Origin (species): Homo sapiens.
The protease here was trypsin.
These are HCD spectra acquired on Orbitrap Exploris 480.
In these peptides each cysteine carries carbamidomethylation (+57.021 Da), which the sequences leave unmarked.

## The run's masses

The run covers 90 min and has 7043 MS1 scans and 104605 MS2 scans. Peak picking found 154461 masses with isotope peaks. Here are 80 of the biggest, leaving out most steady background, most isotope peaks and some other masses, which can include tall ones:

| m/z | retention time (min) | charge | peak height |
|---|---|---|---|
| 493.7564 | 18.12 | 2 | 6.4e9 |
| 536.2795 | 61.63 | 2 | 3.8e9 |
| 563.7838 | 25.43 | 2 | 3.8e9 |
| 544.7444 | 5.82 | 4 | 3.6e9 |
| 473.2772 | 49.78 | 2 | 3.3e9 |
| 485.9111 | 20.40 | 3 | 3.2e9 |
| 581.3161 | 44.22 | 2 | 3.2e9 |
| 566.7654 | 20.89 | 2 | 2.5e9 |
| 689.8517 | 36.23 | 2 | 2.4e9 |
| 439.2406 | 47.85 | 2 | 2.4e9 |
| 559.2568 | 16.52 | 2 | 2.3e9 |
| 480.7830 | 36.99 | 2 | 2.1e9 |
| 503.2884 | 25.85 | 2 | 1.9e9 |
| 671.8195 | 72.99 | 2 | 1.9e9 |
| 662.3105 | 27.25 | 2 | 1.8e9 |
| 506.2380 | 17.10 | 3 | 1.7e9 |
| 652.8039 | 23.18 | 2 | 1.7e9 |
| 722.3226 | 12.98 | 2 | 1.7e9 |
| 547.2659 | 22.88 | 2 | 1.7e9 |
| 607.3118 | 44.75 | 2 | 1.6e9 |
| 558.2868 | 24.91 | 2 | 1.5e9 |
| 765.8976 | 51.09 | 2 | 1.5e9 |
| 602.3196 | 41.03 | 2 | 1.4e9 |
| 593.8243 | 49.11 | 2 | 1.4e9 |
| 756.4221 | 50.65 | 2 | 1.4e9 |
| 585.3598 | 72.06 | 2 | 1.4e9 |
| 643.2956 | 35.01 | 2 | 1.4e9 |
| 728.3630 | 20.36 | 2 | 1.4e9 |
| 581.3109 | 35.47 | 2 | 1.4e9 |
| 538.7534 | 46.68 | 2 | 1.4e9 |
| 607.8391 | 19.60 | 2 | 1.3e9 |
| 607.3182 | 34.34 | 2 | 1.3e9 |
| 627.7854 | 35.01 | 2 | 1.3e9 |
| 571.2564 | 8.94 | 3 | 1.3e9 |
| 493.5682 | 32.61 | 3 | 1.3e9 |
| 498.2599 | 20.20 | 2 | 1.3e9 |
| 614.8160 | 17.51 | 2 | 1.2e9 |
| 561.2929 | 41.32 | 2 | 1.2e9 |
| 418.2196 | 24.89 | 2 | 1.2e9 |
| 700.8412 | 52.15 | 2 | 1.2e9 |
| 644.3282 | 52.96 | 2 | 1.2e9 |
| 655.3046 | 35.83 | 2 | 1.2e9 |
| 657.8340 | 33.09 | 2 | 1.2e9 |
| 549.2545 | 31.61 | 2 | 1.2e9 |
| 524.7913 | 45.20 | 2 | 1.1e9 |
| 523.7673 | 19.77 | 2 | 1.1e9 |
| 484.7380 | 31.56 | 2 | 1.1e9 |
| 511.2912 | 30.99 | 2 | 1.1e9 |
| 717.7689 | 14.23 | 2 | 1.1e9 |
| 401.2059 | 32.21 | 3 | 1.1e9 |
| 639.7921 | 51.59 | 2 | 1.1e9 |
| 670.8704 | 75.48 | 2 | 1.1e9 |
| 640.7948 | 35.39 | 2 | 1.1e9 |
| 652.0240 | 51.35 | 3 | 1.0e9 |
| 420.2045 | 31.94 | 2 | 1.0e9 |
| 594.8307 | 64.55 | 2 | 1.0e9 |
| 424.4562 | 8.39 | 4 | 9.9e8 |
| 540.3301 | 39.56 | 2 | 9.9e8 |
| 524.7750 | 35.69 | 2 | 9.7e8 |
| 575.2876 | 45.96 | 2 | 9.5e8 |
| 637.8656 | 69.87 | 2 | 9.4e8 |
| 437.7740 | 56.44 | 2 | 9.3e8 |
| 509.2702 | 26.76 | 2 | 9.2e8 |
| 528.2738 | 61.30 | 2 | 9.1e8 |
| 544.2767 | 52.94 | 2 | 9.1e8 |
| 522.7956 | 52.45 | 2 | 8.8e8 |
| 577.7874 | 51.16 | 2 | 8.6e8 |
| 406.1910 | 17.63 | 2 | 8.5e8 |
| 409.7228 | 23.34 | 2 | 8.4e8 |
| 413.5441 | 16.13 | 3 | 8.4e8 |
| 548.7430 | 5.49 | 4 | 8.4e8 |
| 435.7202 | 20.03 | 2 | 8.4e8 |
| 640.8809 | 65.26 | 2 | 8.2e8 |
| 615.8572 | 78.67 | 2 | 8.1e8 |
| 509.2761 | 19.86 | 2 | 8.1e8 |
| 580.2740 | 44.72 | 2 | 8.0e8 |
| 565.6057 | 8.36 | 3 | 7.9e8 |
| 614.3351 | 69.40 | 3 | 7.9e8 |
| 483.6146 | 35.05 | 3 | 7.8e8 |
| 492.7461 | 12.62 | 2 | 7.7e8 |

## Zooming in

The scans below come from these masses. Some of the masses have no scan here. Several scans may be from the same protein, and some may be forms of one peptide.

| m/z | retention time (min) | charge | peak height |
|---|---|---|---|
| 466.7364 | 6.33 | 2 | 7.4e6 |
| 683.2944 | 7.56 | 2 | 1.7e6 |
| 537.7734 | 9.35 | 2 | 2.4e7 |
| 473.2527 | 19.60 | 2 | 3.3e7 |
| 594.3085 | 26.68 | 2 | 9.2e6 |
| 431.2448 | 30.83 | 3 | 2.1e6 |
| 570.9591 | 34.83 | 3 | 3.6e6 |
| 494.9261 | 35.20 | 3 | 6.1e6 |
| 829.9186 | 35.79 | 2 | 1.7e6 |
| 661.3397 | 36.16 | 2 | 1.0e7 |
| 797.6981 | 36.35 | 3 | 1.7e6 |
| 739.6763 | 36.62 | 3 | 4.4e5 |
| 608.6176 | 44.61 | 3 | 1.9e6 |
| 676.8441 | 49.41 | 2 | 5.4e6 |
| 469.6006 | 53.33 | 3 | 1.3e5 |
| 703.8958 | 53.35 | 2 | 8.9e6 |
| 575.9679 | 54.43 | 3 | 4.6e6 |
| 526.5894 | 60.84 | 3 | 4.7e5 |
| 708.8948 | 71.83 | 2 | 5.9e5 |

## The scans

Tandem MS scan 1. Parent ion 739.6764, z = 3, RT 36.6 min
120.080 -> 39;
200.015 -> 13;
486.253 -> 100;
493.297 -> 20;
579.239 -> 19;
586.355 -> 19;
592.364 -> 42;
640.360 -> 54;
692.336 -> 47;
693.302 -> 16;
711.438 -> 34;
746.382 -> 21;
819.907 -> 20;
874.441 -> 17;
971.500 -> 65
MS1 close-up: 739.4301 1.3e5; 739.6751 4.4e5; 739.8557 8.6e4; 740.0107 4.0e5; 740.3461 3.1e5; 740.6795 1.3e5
Peptide candidates:
1. SSFGAEPSAPGGGGSPGACPALGTK - 90%
From: Isoform 3 of Reticulon-3 (RTN3, O95197-3) (or a close relative)
Identified fragments:
586.355  y6
746.382  y7
874.441  y9
971.500  y10
486.253  y10 2+
692.336  y16 2+
819.907  y19 2+
579.239  b6
120.080  immonium F

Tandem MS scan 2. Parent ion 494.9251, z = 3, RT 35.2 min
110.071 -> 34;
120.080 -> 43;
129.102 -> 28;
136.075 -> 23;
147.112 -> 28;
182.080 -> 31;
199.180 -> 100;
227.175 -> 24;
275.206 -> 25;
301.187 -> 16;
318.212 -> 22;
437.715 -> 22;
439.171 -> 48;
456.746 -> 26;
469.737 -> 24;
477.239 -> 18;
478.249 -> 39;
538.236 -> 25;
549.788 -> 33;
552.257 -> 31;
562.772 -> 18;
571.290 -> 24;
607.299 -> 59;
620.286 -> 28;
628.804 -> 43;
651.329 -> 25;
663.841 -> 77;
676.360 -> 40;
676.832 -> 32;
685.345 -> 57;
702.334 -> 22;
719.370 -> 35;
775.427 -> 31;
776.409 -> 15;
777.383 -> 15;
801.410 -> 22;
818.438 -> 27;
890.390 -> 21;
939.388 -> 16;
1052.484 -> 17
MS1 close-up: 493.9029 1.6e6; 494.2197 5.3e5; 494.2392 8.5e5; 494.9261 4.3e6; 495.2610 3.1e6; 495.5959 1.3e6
Peptide candidates:
1. ILDWHVANTDK(carb)K - 60%
2. anything else - 40%
From: Transaldolase (TALDO1, P37837), if the peptide is right
Identified fragments:
147.112  y1
318.212  y2
719.370  y6
818.438  y7
478.249  y8 2+
571.290  y9 2+
628.804  y10 2+
685.345  y11 2+
227.175  b2
129.102  y1-H2O
301.187  y2-NH3
702.334  y6-NH3
801.410  y7-NH3
469.737  y8-NH3 2+
562.772  y9-NH3 2+
620.286  y10-NH3 2+
676.832  y11-NH3 2+
199.180  a2
439.171  internal DWH
538.236  internal DWHV
552.257  internal LDWH
110.071  immonium H

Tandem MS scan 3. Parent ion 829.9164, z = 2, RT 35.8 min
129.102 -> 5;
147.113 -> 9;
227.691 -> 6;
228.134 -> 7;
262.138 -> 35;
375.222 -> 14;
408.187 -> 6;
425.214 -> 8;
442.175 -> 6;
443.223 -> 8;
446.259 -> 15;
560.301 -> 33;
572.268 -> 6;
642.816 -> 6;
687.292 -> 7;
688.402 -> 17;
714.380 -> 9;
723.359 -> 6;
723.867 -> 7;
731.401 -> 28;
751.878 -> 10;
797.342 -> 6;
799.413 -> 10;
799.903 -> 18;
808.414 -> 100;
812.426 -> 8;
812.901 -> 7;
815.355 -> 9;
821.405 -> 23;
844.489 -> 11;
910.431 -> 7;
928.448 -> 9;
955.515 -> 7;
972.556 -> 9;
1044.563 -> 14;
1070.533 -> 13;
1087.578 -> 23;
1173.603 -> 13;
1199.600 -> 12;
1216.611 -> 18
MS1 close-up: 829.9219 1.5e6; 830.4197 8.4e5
Peptide candidates:
1. LGGSQEDQIK(carb)NAIDK - 90%
From: Transaldolase (TALDO1, P37837)
Identified fragments:
147.113  y1
262.138  y2
375.222  y3
446.259  y4
560.301  y5
731.401  y6
844.489  y7
972.556  y8
1087.578  y9
1216.611  y10
228.134  b3
443.223  b5
572.268  b6
687.292  b7
815.355  b8
928.448  b9
642.816  b12 2+
129.102  y1-H2O
714.380  y6-NH3
955.515  y8-NH3
1070.533  y9-NH3
1199.600  y10-NH3
425.214  b5-H2O
797.342  b8-H2O
910.431  b9-H2O
821.405  precursor-NH3 2+

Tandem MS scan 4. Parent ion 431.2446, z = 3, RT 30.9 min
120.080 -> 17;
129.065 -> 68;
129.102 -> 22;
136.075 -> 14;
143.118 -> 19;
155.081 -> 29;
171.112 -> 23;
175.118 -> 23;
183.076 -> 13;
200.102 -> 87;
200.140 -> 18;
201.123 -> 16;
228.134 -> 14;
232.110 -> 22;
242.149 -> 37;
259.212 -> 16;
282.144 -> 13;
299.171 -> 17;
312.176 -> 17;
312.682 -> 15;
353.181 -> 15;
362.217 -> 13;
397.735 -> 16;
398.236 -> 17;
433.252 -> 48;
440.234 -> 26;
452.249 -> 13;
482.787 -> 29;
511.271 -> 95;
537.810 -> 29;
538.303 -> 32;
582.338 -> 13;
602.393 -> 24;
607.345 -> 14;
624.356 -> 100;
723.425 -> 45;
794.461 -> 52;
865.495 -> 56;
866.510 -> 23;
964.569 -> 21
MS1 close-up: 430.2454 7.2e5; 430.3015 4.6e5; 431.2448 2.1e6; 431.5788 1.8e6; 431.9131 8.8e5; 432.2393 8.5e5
Peptide candidates:
1. GAAQVAAVLAQHR - 99%
From: Sharpin (SHARPIN, Q9H0F6)
Identified fragments:
175.118  y1
312.176  y2
440.234  y3
511.271  y4
624.356  y5
312.682  y5 2+
723.425  y6
362.217  y6 2+
794.461  y7
397.735  y7 2+
865.495  y8
433.252  y8 2+
964.569  y9
482.787  y9 2+
582.338  y11 2+
129.065  b2
200.102  b3
538.303  y10-NH3 2+
143.118  internal VA-CO
171.112  internal VA
200.140  internal QV-CO
228.134  internal QV
242.149  internal VAA
299.171  internal AQV

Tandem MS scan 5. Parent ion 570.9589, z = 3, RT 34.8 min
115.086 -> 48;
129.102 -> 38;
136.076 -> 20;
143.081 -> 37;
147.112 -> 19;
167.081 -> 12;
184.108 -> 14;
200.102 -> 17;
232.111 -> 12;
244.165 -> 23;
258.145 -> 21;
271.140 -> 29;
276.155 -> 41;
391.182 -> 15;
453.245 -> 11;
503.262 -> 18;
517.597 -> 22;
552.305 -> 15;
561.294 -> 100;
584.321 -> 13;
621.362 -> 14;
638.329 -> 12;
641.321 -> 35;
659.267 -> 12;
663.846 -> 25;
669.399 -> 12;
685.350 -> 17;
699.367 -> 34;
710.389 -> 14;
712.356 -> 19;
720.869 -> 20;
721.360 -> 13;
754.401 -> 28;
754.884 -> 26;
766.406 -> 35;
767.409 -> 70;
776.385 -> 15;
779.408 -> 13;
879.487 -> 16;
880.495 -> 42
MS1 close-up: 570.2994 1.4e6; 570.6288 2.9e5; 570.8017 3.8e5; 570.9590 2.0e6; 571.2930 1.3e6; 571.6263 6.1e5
Peptide candidates:
1. AAQASDLEK(carb)IHLDEK - 80%
2. anything else - 20%
From: Transaldolase (TALDO1, P37837), if the peptide is right
Identified fragments:
147.112  y1
276.155  y2
391.182  y3
641.321  y5
754.401  y6
584.321  y9 2+
685.350  y11 2+
720.869  y12 2+
143.081  b2
271.140  b3
129.102  y1-H2O
258.145  y2-H2O
712.356  y12-NH3 2+
776.385  y13-NH3 2+
115.086  a2

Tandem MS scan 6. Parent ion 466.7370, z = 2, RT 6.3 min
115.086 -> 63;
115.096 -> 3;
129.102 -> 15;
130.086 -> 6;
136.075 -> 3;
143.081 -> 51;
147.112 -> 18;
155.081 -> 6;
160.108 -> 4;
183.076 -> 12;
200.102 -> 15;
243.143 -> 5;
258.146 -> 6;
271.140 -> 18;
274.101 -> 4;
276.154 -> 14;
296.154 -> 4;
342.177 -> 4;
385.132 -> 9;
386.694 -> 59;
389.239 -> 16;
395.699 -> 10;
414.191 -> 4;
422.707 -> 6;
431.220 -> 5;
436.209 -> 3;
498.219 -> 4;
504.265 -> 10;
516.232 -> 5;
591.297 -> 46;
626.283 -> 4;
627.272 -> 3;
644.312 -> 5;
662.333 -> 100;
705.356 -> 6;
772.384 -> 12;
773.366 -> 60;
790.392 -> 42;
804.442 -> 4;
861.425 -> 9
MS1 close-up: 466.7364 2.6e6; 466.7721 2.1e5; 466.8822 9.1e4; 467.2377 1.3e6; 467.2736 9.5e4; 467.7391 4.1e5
Peptide candidates:
1. AAQASDLEK - 99%
From: Transaldolase (TALDO1, P37837)
Identified fragments:
147.112  y1
276.154  y2
389.239  y3
504.265  y4
591.297  y5
296.154  y5 2+
662.333  y6
790.392  y7
395.699  y7 2+
861.425  y8
431.220  y8 2+
143.081  b2
271.140  b3
342.177  b4
129.102  y1-H2O
130.086  y1-NH3
258.146  y2-H2O
772.384  y7-H2O
773.366  y7-NH3
386.694  y7-H2O 2+
422.707  y8-NH3 2+
115.086  a2
243.143  a3
200.102  internal AQ
274.101  internal ASD

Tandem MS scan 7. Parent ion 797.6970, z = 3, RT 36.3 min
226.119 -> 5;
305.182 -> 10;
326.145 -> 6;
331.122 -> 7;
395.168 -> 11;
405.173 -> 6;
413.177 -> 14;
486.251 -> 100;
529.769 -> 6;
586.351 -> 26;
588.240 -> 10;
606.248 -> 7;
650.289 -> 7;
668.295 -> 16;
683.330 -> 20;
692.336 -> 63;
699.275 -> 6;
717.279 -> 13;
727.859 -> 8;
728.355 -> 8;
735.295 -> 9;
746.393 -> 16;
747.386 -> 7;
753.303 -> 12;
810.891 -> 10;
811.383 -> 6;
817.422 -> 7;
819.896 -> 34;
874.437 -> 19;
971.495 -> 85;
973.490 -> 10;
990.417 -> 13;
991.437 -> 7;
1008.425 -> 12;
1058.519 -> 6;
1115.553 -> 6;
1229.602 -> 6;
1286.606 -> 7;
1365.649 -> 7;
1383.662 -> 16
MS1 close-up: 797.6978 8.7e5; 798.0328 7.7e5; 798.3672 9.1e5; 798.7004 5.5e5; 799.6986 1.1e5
Against scan 1, this peptide measures about 174.06 Da heavier. The peaks in common include that scan's y6, y7, y9, y10, y10 2+, y16 2+ and y19 2+. Shifted by that mass: scan 1's b6 to 753.303 (b8 here).
Peptide candidates:
1. SSSSFGAEPSAPGGGGSPGACPALGTK - 99%
From: Isoform 3 of Reticulon-3 (RTN3, O95197-3) (or a close relative)
Identified fragments:
305.182  y3
586.351  y6
746.393  y7
817.422  y8
874.437  y9
971.495  y10
486.251  y10 2+
1058.519  y11
529.769  y11 2+
1115.553  y12
1229.602  y14
1286.606  y15
1383.662  y16
692.336  y16 2+
727.859  y17 2+
819.896  y19 2+
753.303  b8
1008.425  b11
1365.649  y16-H2O
683.330  y16-H2O 2+
810.891  y19-H2O 2+
811.383  y19-NH3 2+
331.122  b4-H2O
606.248  b7-H2O
735.295  b8-H2O
990.417  b11-H2O
226.119  internal APG
326.145  internal PGGGG
405.173  internal FGAE
413.177  internal PGGGGS
728.355  y17 2+ isotope

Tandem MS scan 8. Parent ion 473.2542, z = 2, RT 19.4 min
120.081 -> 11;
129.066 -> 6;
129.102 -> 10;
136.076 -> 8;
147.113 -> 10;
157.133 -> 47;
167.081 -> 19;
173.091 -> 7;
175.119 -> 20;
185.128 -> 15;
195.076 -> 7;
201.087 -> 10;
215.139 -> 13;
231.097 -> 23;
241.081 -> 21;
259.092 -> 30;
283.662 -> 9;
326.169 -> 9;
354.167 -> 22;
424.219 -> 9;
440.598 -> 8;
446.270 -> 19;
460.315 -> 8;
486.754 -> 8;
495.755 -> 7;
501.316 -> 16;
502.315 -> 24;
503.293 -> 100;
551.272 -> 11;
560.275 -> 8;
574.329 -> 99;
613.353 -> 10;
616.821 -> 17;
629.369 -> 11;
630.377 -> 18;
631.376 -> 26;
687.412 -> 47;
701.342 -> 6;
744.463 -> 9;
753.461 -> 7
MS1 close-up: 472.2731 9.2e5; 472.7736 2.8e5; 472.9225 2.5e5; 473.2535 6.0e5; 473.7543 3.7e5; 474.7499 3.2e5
Peptide candidates:
1. EELAGSLAR - 99%
From: Sharpin (SHARPIN, Q9H0F6)
Identified fragments:
175.119  y1
446.270  y4
503.293  y5
574.329  y6
687.412  y7
259.092  b2
241.081  b2-H2O
354.167  b3-H2O
231.097  a2
129.066  internal AG
157.133  internal LA-CO
185.128  internal LA

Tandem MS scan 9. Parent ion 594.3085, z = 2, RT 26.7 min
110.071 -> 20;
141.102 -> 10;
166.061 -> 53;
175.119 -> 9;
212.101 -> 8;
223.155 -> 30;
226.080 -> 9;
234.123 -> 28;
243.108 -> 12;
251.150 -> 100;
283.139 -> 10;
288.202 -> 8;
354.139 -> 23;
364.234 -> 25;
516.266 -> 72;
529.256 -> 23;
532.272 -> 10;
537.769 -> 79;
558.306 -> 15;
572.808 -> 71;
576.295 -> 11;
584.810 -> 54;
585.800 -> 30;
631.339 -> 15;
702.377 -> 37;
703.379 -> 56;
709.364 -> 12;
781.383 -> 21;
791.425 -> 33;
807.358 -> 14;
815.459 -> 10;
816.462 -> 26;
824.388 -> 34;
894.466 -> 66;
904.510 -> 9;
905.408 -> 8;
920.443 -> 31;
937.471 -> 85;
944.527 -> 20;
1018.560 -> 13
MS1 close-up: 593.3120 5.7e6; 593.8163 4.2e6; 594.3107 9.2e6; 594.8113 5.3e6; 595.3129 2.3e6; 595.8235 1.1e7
Peptide candidates:
1. IHLDEK(carb)SFR - 85%
2. anything else - 15%
From: Transaldolase (TALDO1, P37837)
Identified fragments:
175.119  y1
709.364  y5
824.388  y6
937.471  y7
537.769  y8 2+
251.150  b2
364.234  b3
807.358  y6-NH3
920.443  y7-NH3
529.256  y8-NH3 2+
223.155  a2
585.800  precursor-NH3 2+
110.071  immonium H

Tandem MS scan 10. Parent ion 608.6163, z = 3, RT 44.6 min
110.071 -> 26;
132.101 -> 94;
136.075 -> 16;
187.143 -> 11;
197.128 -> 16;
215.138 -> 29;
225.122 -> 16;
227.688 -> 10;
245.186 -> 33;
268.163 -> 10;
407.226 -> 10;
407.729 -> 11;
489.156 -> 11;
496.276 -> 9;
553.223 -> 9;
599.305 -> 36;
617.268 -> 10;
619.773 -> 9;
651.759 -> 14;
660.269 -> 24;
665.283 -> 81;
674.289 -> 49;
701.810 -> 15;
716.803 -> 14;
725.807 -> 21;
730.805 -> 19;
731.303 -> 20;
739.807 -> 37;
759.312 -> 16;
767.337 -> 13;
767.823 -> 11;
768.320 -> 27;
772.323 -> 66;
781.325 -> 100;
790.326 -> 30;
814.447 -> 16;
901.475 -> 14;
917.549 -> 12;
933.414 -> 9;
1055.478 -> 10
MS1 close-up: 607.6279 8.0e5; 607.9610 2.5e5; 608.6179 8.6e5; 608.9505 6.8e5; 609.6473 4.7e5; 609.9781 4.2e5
Peptide candidates:
1. ELEEQHGIHCNMTLL - 85%
2. anything else - 15%
From: Transaldolase (TALDO1, P37837)
Identified fragments:
132.101  y1
245.186  y2
617.268  b10 2+
674.289  b11 2+
739.807  b12 2+
790.326  b13 2+
225.122  b2-H2O
1055.478  b9-H2O
665.283  b11-H2O 2+
730.805  b12-H2O 2+
781.325  b13-H2O 2+
215.138  a2
110.071  immonium H
731.303  b12-H2O 2+ isotope

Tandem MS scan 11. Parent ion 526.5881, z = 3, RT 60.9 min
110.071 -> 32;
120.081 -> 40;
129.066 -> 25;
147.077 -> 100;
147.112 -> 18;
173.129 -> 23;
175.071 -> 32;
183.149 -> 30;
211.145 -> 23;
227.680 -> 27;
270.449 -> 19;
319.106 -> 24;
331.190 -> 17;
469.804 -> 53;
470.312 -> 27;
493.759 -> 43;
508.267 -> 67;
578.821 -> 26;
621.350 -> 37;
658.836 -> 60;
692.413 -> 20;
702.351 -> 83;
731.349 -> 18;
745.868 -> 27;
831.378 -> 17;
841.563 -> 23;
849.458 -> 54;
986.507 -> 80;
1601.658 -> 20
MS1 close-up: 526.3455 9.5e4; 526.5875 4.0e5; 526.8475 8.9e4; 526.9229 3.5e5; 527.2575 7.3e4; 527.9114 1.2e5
Peptide candidates:
1. SSSCAVHDLIFWR - 99%
From: Isoform 3 of Reticulon-3 (RTN3, O95197-3) (or a close relative)
Identified fragments:
508.267  y3
621.350  y4
849.458  y6
986.507  y7
493.759  y7 2+
578.821  y9 2+
658.836  y10 2+
702.351  y11 2+
745.868  y12 2+
175.071  b2
147.077  a2
319.106  internal SCA
110.071  immonium H
120.081  immonium F

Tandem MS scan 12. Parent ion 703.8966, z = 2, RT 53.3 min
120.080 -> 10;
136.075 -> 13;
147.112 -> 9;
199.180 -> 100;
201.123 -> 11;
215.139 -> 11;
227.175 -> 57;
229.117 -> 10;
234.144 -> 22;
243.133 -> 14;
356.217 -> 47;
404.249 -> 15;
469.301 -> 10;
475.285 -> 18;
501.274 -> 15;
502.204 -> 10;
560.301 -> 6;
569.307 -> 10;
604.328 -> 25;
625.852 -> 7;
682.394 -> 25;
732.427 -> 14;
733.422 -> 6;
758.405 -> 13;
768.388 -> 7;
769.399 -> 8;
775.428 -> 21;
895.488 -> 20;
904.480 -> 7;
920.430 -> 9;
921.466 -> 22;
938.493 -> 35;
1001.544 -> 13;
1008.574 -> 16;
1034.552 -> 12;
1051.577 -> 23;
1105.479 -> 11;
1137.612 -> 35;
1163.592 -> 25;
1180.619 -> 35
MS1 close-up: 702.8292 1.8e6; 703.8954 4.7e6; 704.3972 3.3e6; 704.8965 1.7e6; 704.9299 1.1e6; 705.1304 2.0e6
Peptide candidates:
1. LIELYK(carb)EAGISK - 90%
From: Transaldolase (TALDO1, P37837)
Identified fragments:
147.112  y1
234.144  y2
404.249  y4
475.285  y5
604.328  y6
775.428  y7
938.493  y8
1051.577  y9
1180.619  y10
227.175  b2
356.217  b3
469.301  b4
758.405  y7-NH3
921.466  y8-NH3
1034.552  y9-NH3
1163.592  y10-NH3
199.180  a2
201.123  internal IS
215.139  internal IE-CO
243.133  internal IE
136.075  immonium Y

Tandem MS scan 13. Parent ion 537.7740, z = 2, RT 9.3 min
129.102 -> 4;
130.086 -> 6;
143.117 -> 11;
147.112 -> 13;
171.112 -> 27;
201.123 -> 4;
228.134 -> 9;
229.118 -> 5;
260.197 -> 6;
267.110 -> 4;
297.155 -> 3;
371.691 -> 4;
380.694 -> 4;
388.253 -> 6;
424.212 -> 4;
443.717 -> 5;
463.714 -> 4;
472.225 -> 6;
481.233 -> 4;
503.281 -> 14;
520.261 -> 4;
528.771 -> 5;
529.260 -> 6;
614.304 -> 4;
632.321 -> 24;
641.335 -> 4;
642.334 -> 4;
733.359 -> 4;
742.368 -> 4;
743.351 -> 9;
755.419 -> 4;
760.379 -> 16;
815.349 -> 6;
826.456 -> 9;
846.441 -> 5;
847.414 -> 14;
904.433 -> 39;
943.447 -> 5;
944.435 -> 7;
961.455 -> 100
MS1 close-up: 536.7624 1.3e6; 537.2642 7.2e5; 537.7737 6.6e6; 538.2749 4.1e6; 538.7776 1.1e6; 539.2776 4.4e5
Against scan 3, this peptide measures about 584.28 Da lighter. Shared peaks include that scan's b3, b8 and y1. Shifted by that mass: scan 3's y7 to 260.197 (y2 here), y9 to 503.281 (y4 here), y10 to 632.321 (y5 here).
Peptide candidates:
1. LGGSQEDQIK - 99%
From: Transaldolase (TALDO1, P37837)
Identified fragments:
147.112  y1
260.197  y2
388.253  y3
503.281  y4
632.321  y5
760.379  y6
380.694  y6 2+
847.414  y7
424.212  y7 2+
904.433  y8
961.455  y9
481.233  y9 2+
171.112  b2
228.134  b3
815.349  b8
129.102  y1-H2O
130.086  y1-NH3
742.368  y6-H2O
743.351  y6-NH3
371.691  y6-H2O 2+
443.717  y8-H2O 2+
943.447  y9-H2O
944.435  y9-NH3
472.225  y9-H2O 2+
297.155  b4-H2O
143.117  a2
528.771  precursor-H2O 2+
529.260  precursor-NH3 2+

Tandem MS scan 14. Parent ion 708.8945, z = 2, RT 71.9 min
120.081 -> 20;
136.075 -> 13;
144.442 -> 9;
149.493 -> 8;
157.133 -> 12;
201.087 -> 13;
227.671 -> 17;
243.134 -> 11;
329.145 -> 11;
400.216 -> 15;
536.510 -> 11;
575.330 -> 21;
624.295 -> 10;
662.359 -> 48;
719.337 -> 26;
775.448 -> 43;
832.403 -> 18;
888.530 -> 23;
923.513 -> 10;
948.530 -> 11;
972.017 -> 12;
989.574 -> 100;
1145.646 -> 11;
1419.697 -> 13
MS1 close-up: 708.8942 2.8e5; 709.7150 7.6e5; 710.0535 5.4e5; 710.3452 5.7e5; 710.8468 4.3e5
Peptide candidates:
1. AEAGVTLISPFVGR - 99%
From: Transaldolase (TALDO1, P37837)
Identified fragments:
575.330  y5
662.359  y6
775.448  y7
888.530  y8
989.574  y9
201.087  b2
329.145  b4
120.081  immonium F

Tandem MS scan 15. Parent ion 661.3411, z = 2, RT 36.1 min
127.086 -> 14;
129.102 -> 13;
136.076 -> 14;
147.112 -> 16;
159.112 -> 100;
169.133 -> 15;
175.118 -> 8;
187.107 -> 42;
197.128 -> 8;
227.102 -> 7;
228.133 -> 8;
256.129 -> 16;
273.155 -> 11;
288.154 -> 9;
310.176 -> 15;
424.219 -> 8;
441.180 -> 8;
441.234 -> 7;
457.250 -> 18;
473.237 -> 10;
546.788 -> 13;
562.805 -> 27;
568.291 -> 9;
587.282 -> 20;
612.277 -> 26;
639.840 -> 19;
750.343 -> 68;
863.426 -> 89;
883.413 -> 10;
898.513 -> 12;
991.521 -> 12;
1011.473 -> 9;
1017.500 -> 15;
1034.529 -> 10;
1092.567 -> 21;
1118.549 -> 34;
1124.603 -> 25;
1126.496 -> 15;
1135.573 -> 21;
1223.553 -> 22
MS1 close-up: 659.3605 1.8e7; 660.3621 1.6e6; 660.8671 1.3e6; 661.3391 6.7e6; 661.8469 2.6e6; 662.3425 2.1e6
Peptide candidates:
1. SVTK(carb)IYNYYK - 90%
From: Transaldolase (TALDO1, P37837)
Identified fragments:
147.112  y1
310.176  y2
473.237  y3
587.282  y4
750.343  y5
863.426  y6
1034.529  y7
1135.573  y8
568.291  y8 2+
187.107  b2
288.154  b3
129.102  y1-H2O
1017.500  y7-NH3
1118.549  y8-NH3
159.112  a2
273.155  internal TK(carb)
136.076  immonium Y

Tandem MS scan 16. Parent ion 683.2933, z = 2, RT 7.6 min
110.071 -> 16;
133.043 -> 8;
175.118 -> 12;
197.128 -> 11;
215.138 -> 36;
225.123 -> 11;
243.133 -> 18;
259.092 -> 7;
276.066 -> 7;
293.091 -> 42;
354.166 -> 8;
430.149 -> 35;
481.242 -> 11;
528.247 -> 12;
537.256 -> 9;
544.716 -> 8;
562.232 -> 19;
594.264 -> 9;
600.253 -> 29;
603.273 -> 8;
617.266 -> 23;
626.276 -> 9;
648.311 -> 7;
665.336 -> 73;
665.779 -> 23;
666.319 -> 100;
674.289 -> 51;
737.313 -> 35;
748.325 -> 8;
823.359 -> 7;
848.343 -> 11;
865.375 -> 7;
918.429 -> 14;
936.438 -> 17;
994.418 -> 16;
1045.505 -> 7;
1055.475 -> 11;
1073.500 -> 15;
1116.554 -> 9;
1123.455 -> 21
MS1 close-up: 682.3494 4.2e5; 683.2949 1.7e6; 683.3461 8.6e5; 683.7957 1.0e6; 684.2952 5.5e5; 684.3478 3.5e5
Peptide candidates:
1. ELEEQHGIHCN - 99%
From: Transaldolase (TALDO1, P37837)
Identified fragments:
293.091  y2
430.149  y3
600.253  y5
737.313  y6
865.375  y7
994.418  y8
1123.455  y9
562.232  y9 2+
243.133  b2
823.359  b7
936.438  b8
1073.500  b9
537.256  b9 2+
617.266  b10 2+
276.066  y2-NH3
848.343  y7-NH3
225.123  b2-H2O
354.166  b3-H2O
748.325  b6-H2O
918.429  b8-H2O
528.247  b9-H2O 2+
215.138  a2
1045.505  a9
674.289  precursor-H2O 2+
259.092  internal EE
110.071  immonium H
133.043  immonium C(cam)

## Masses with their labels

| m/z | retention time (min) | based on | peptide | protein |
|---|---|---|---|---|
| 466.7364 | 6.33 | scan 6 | AAQASDLEK | TALDO1 |
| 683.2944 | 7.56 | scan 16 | ELEEQHGIHCN | TALDO1 |
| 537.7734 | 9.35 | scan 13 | LGGSQEDQIK | TALDO1 |
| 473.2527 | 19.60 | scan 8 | EELAGSLAR | SHARPIN |
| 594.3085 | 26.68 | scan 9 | IHLDEK(carb)SFR | TALDO1 |
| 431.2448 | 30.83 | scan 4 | GAAQVAAVLAQHR | SHARPIN |
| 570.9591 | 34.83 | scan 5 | AAQASDLEK(carb)IHLDEK (uncertain) | TALDO1, if the peptide is right |
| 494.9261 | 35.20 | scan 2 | ILDWHVANTDK(carb)K (uncertain) | TALDO1, if the peptide is right |
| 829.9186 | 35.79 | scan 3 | LGGSQEDQIK(carb)NAIDK | TALDO1 |
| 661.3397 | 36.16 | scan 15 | SVTK(carb)IYNYYK | TALDO1 |
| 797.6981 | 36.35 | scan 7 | SSSSFGAEPSAPGGGGSPGACPALGTK | RTN3 (or a close relative) |
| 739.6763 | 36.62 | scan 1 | SSFGAEPSAPGGGGSPGACPALGTK | RTN3 (or a close relative) |
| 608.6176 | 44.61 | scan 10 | ELEEQHGIHCNMTLL | TALDO1 |
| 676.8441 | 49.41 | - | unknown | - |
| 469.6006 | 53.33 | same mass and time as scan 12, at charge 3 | LIELYK(carb)EAGISK | TALDO1 |
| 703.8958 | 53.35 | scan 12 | LIELYK(carb)EAGISK | TALDO1 |
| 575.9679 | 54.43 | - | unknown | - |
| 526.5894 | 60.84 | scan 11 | SSSCAVHDLIFWR | RTN3 (or a close relative) |
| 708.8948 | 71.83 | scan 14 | AEAGVTLISPFVGR | TALDO1 |

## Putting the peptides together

- Scans 1, 7 and 11: 3 peptides of Isoform 3 of Reticulon-3 (RTN3, O95197-3). These scans cover residues 14-40 and 43-55 of its 236 residues. Each could also come from a close relative.
- Scans 3, 6, 9, 10, 12, 13, 14, 15 and 16: 9 peptides of Transaldolase (TALDO1, P37837). These scans cover residues 72-86, 125-136, 155-169, 179-192, 216-225 and 278-295 of its 337 residues. Scans 2 and 5 may belong here too.
- Scans 4 and 8: 2 peptides of Sharpin (SHARPIN, Q9H0F6). These scans cover residues 173-181 and 190-202 of its 387 residues.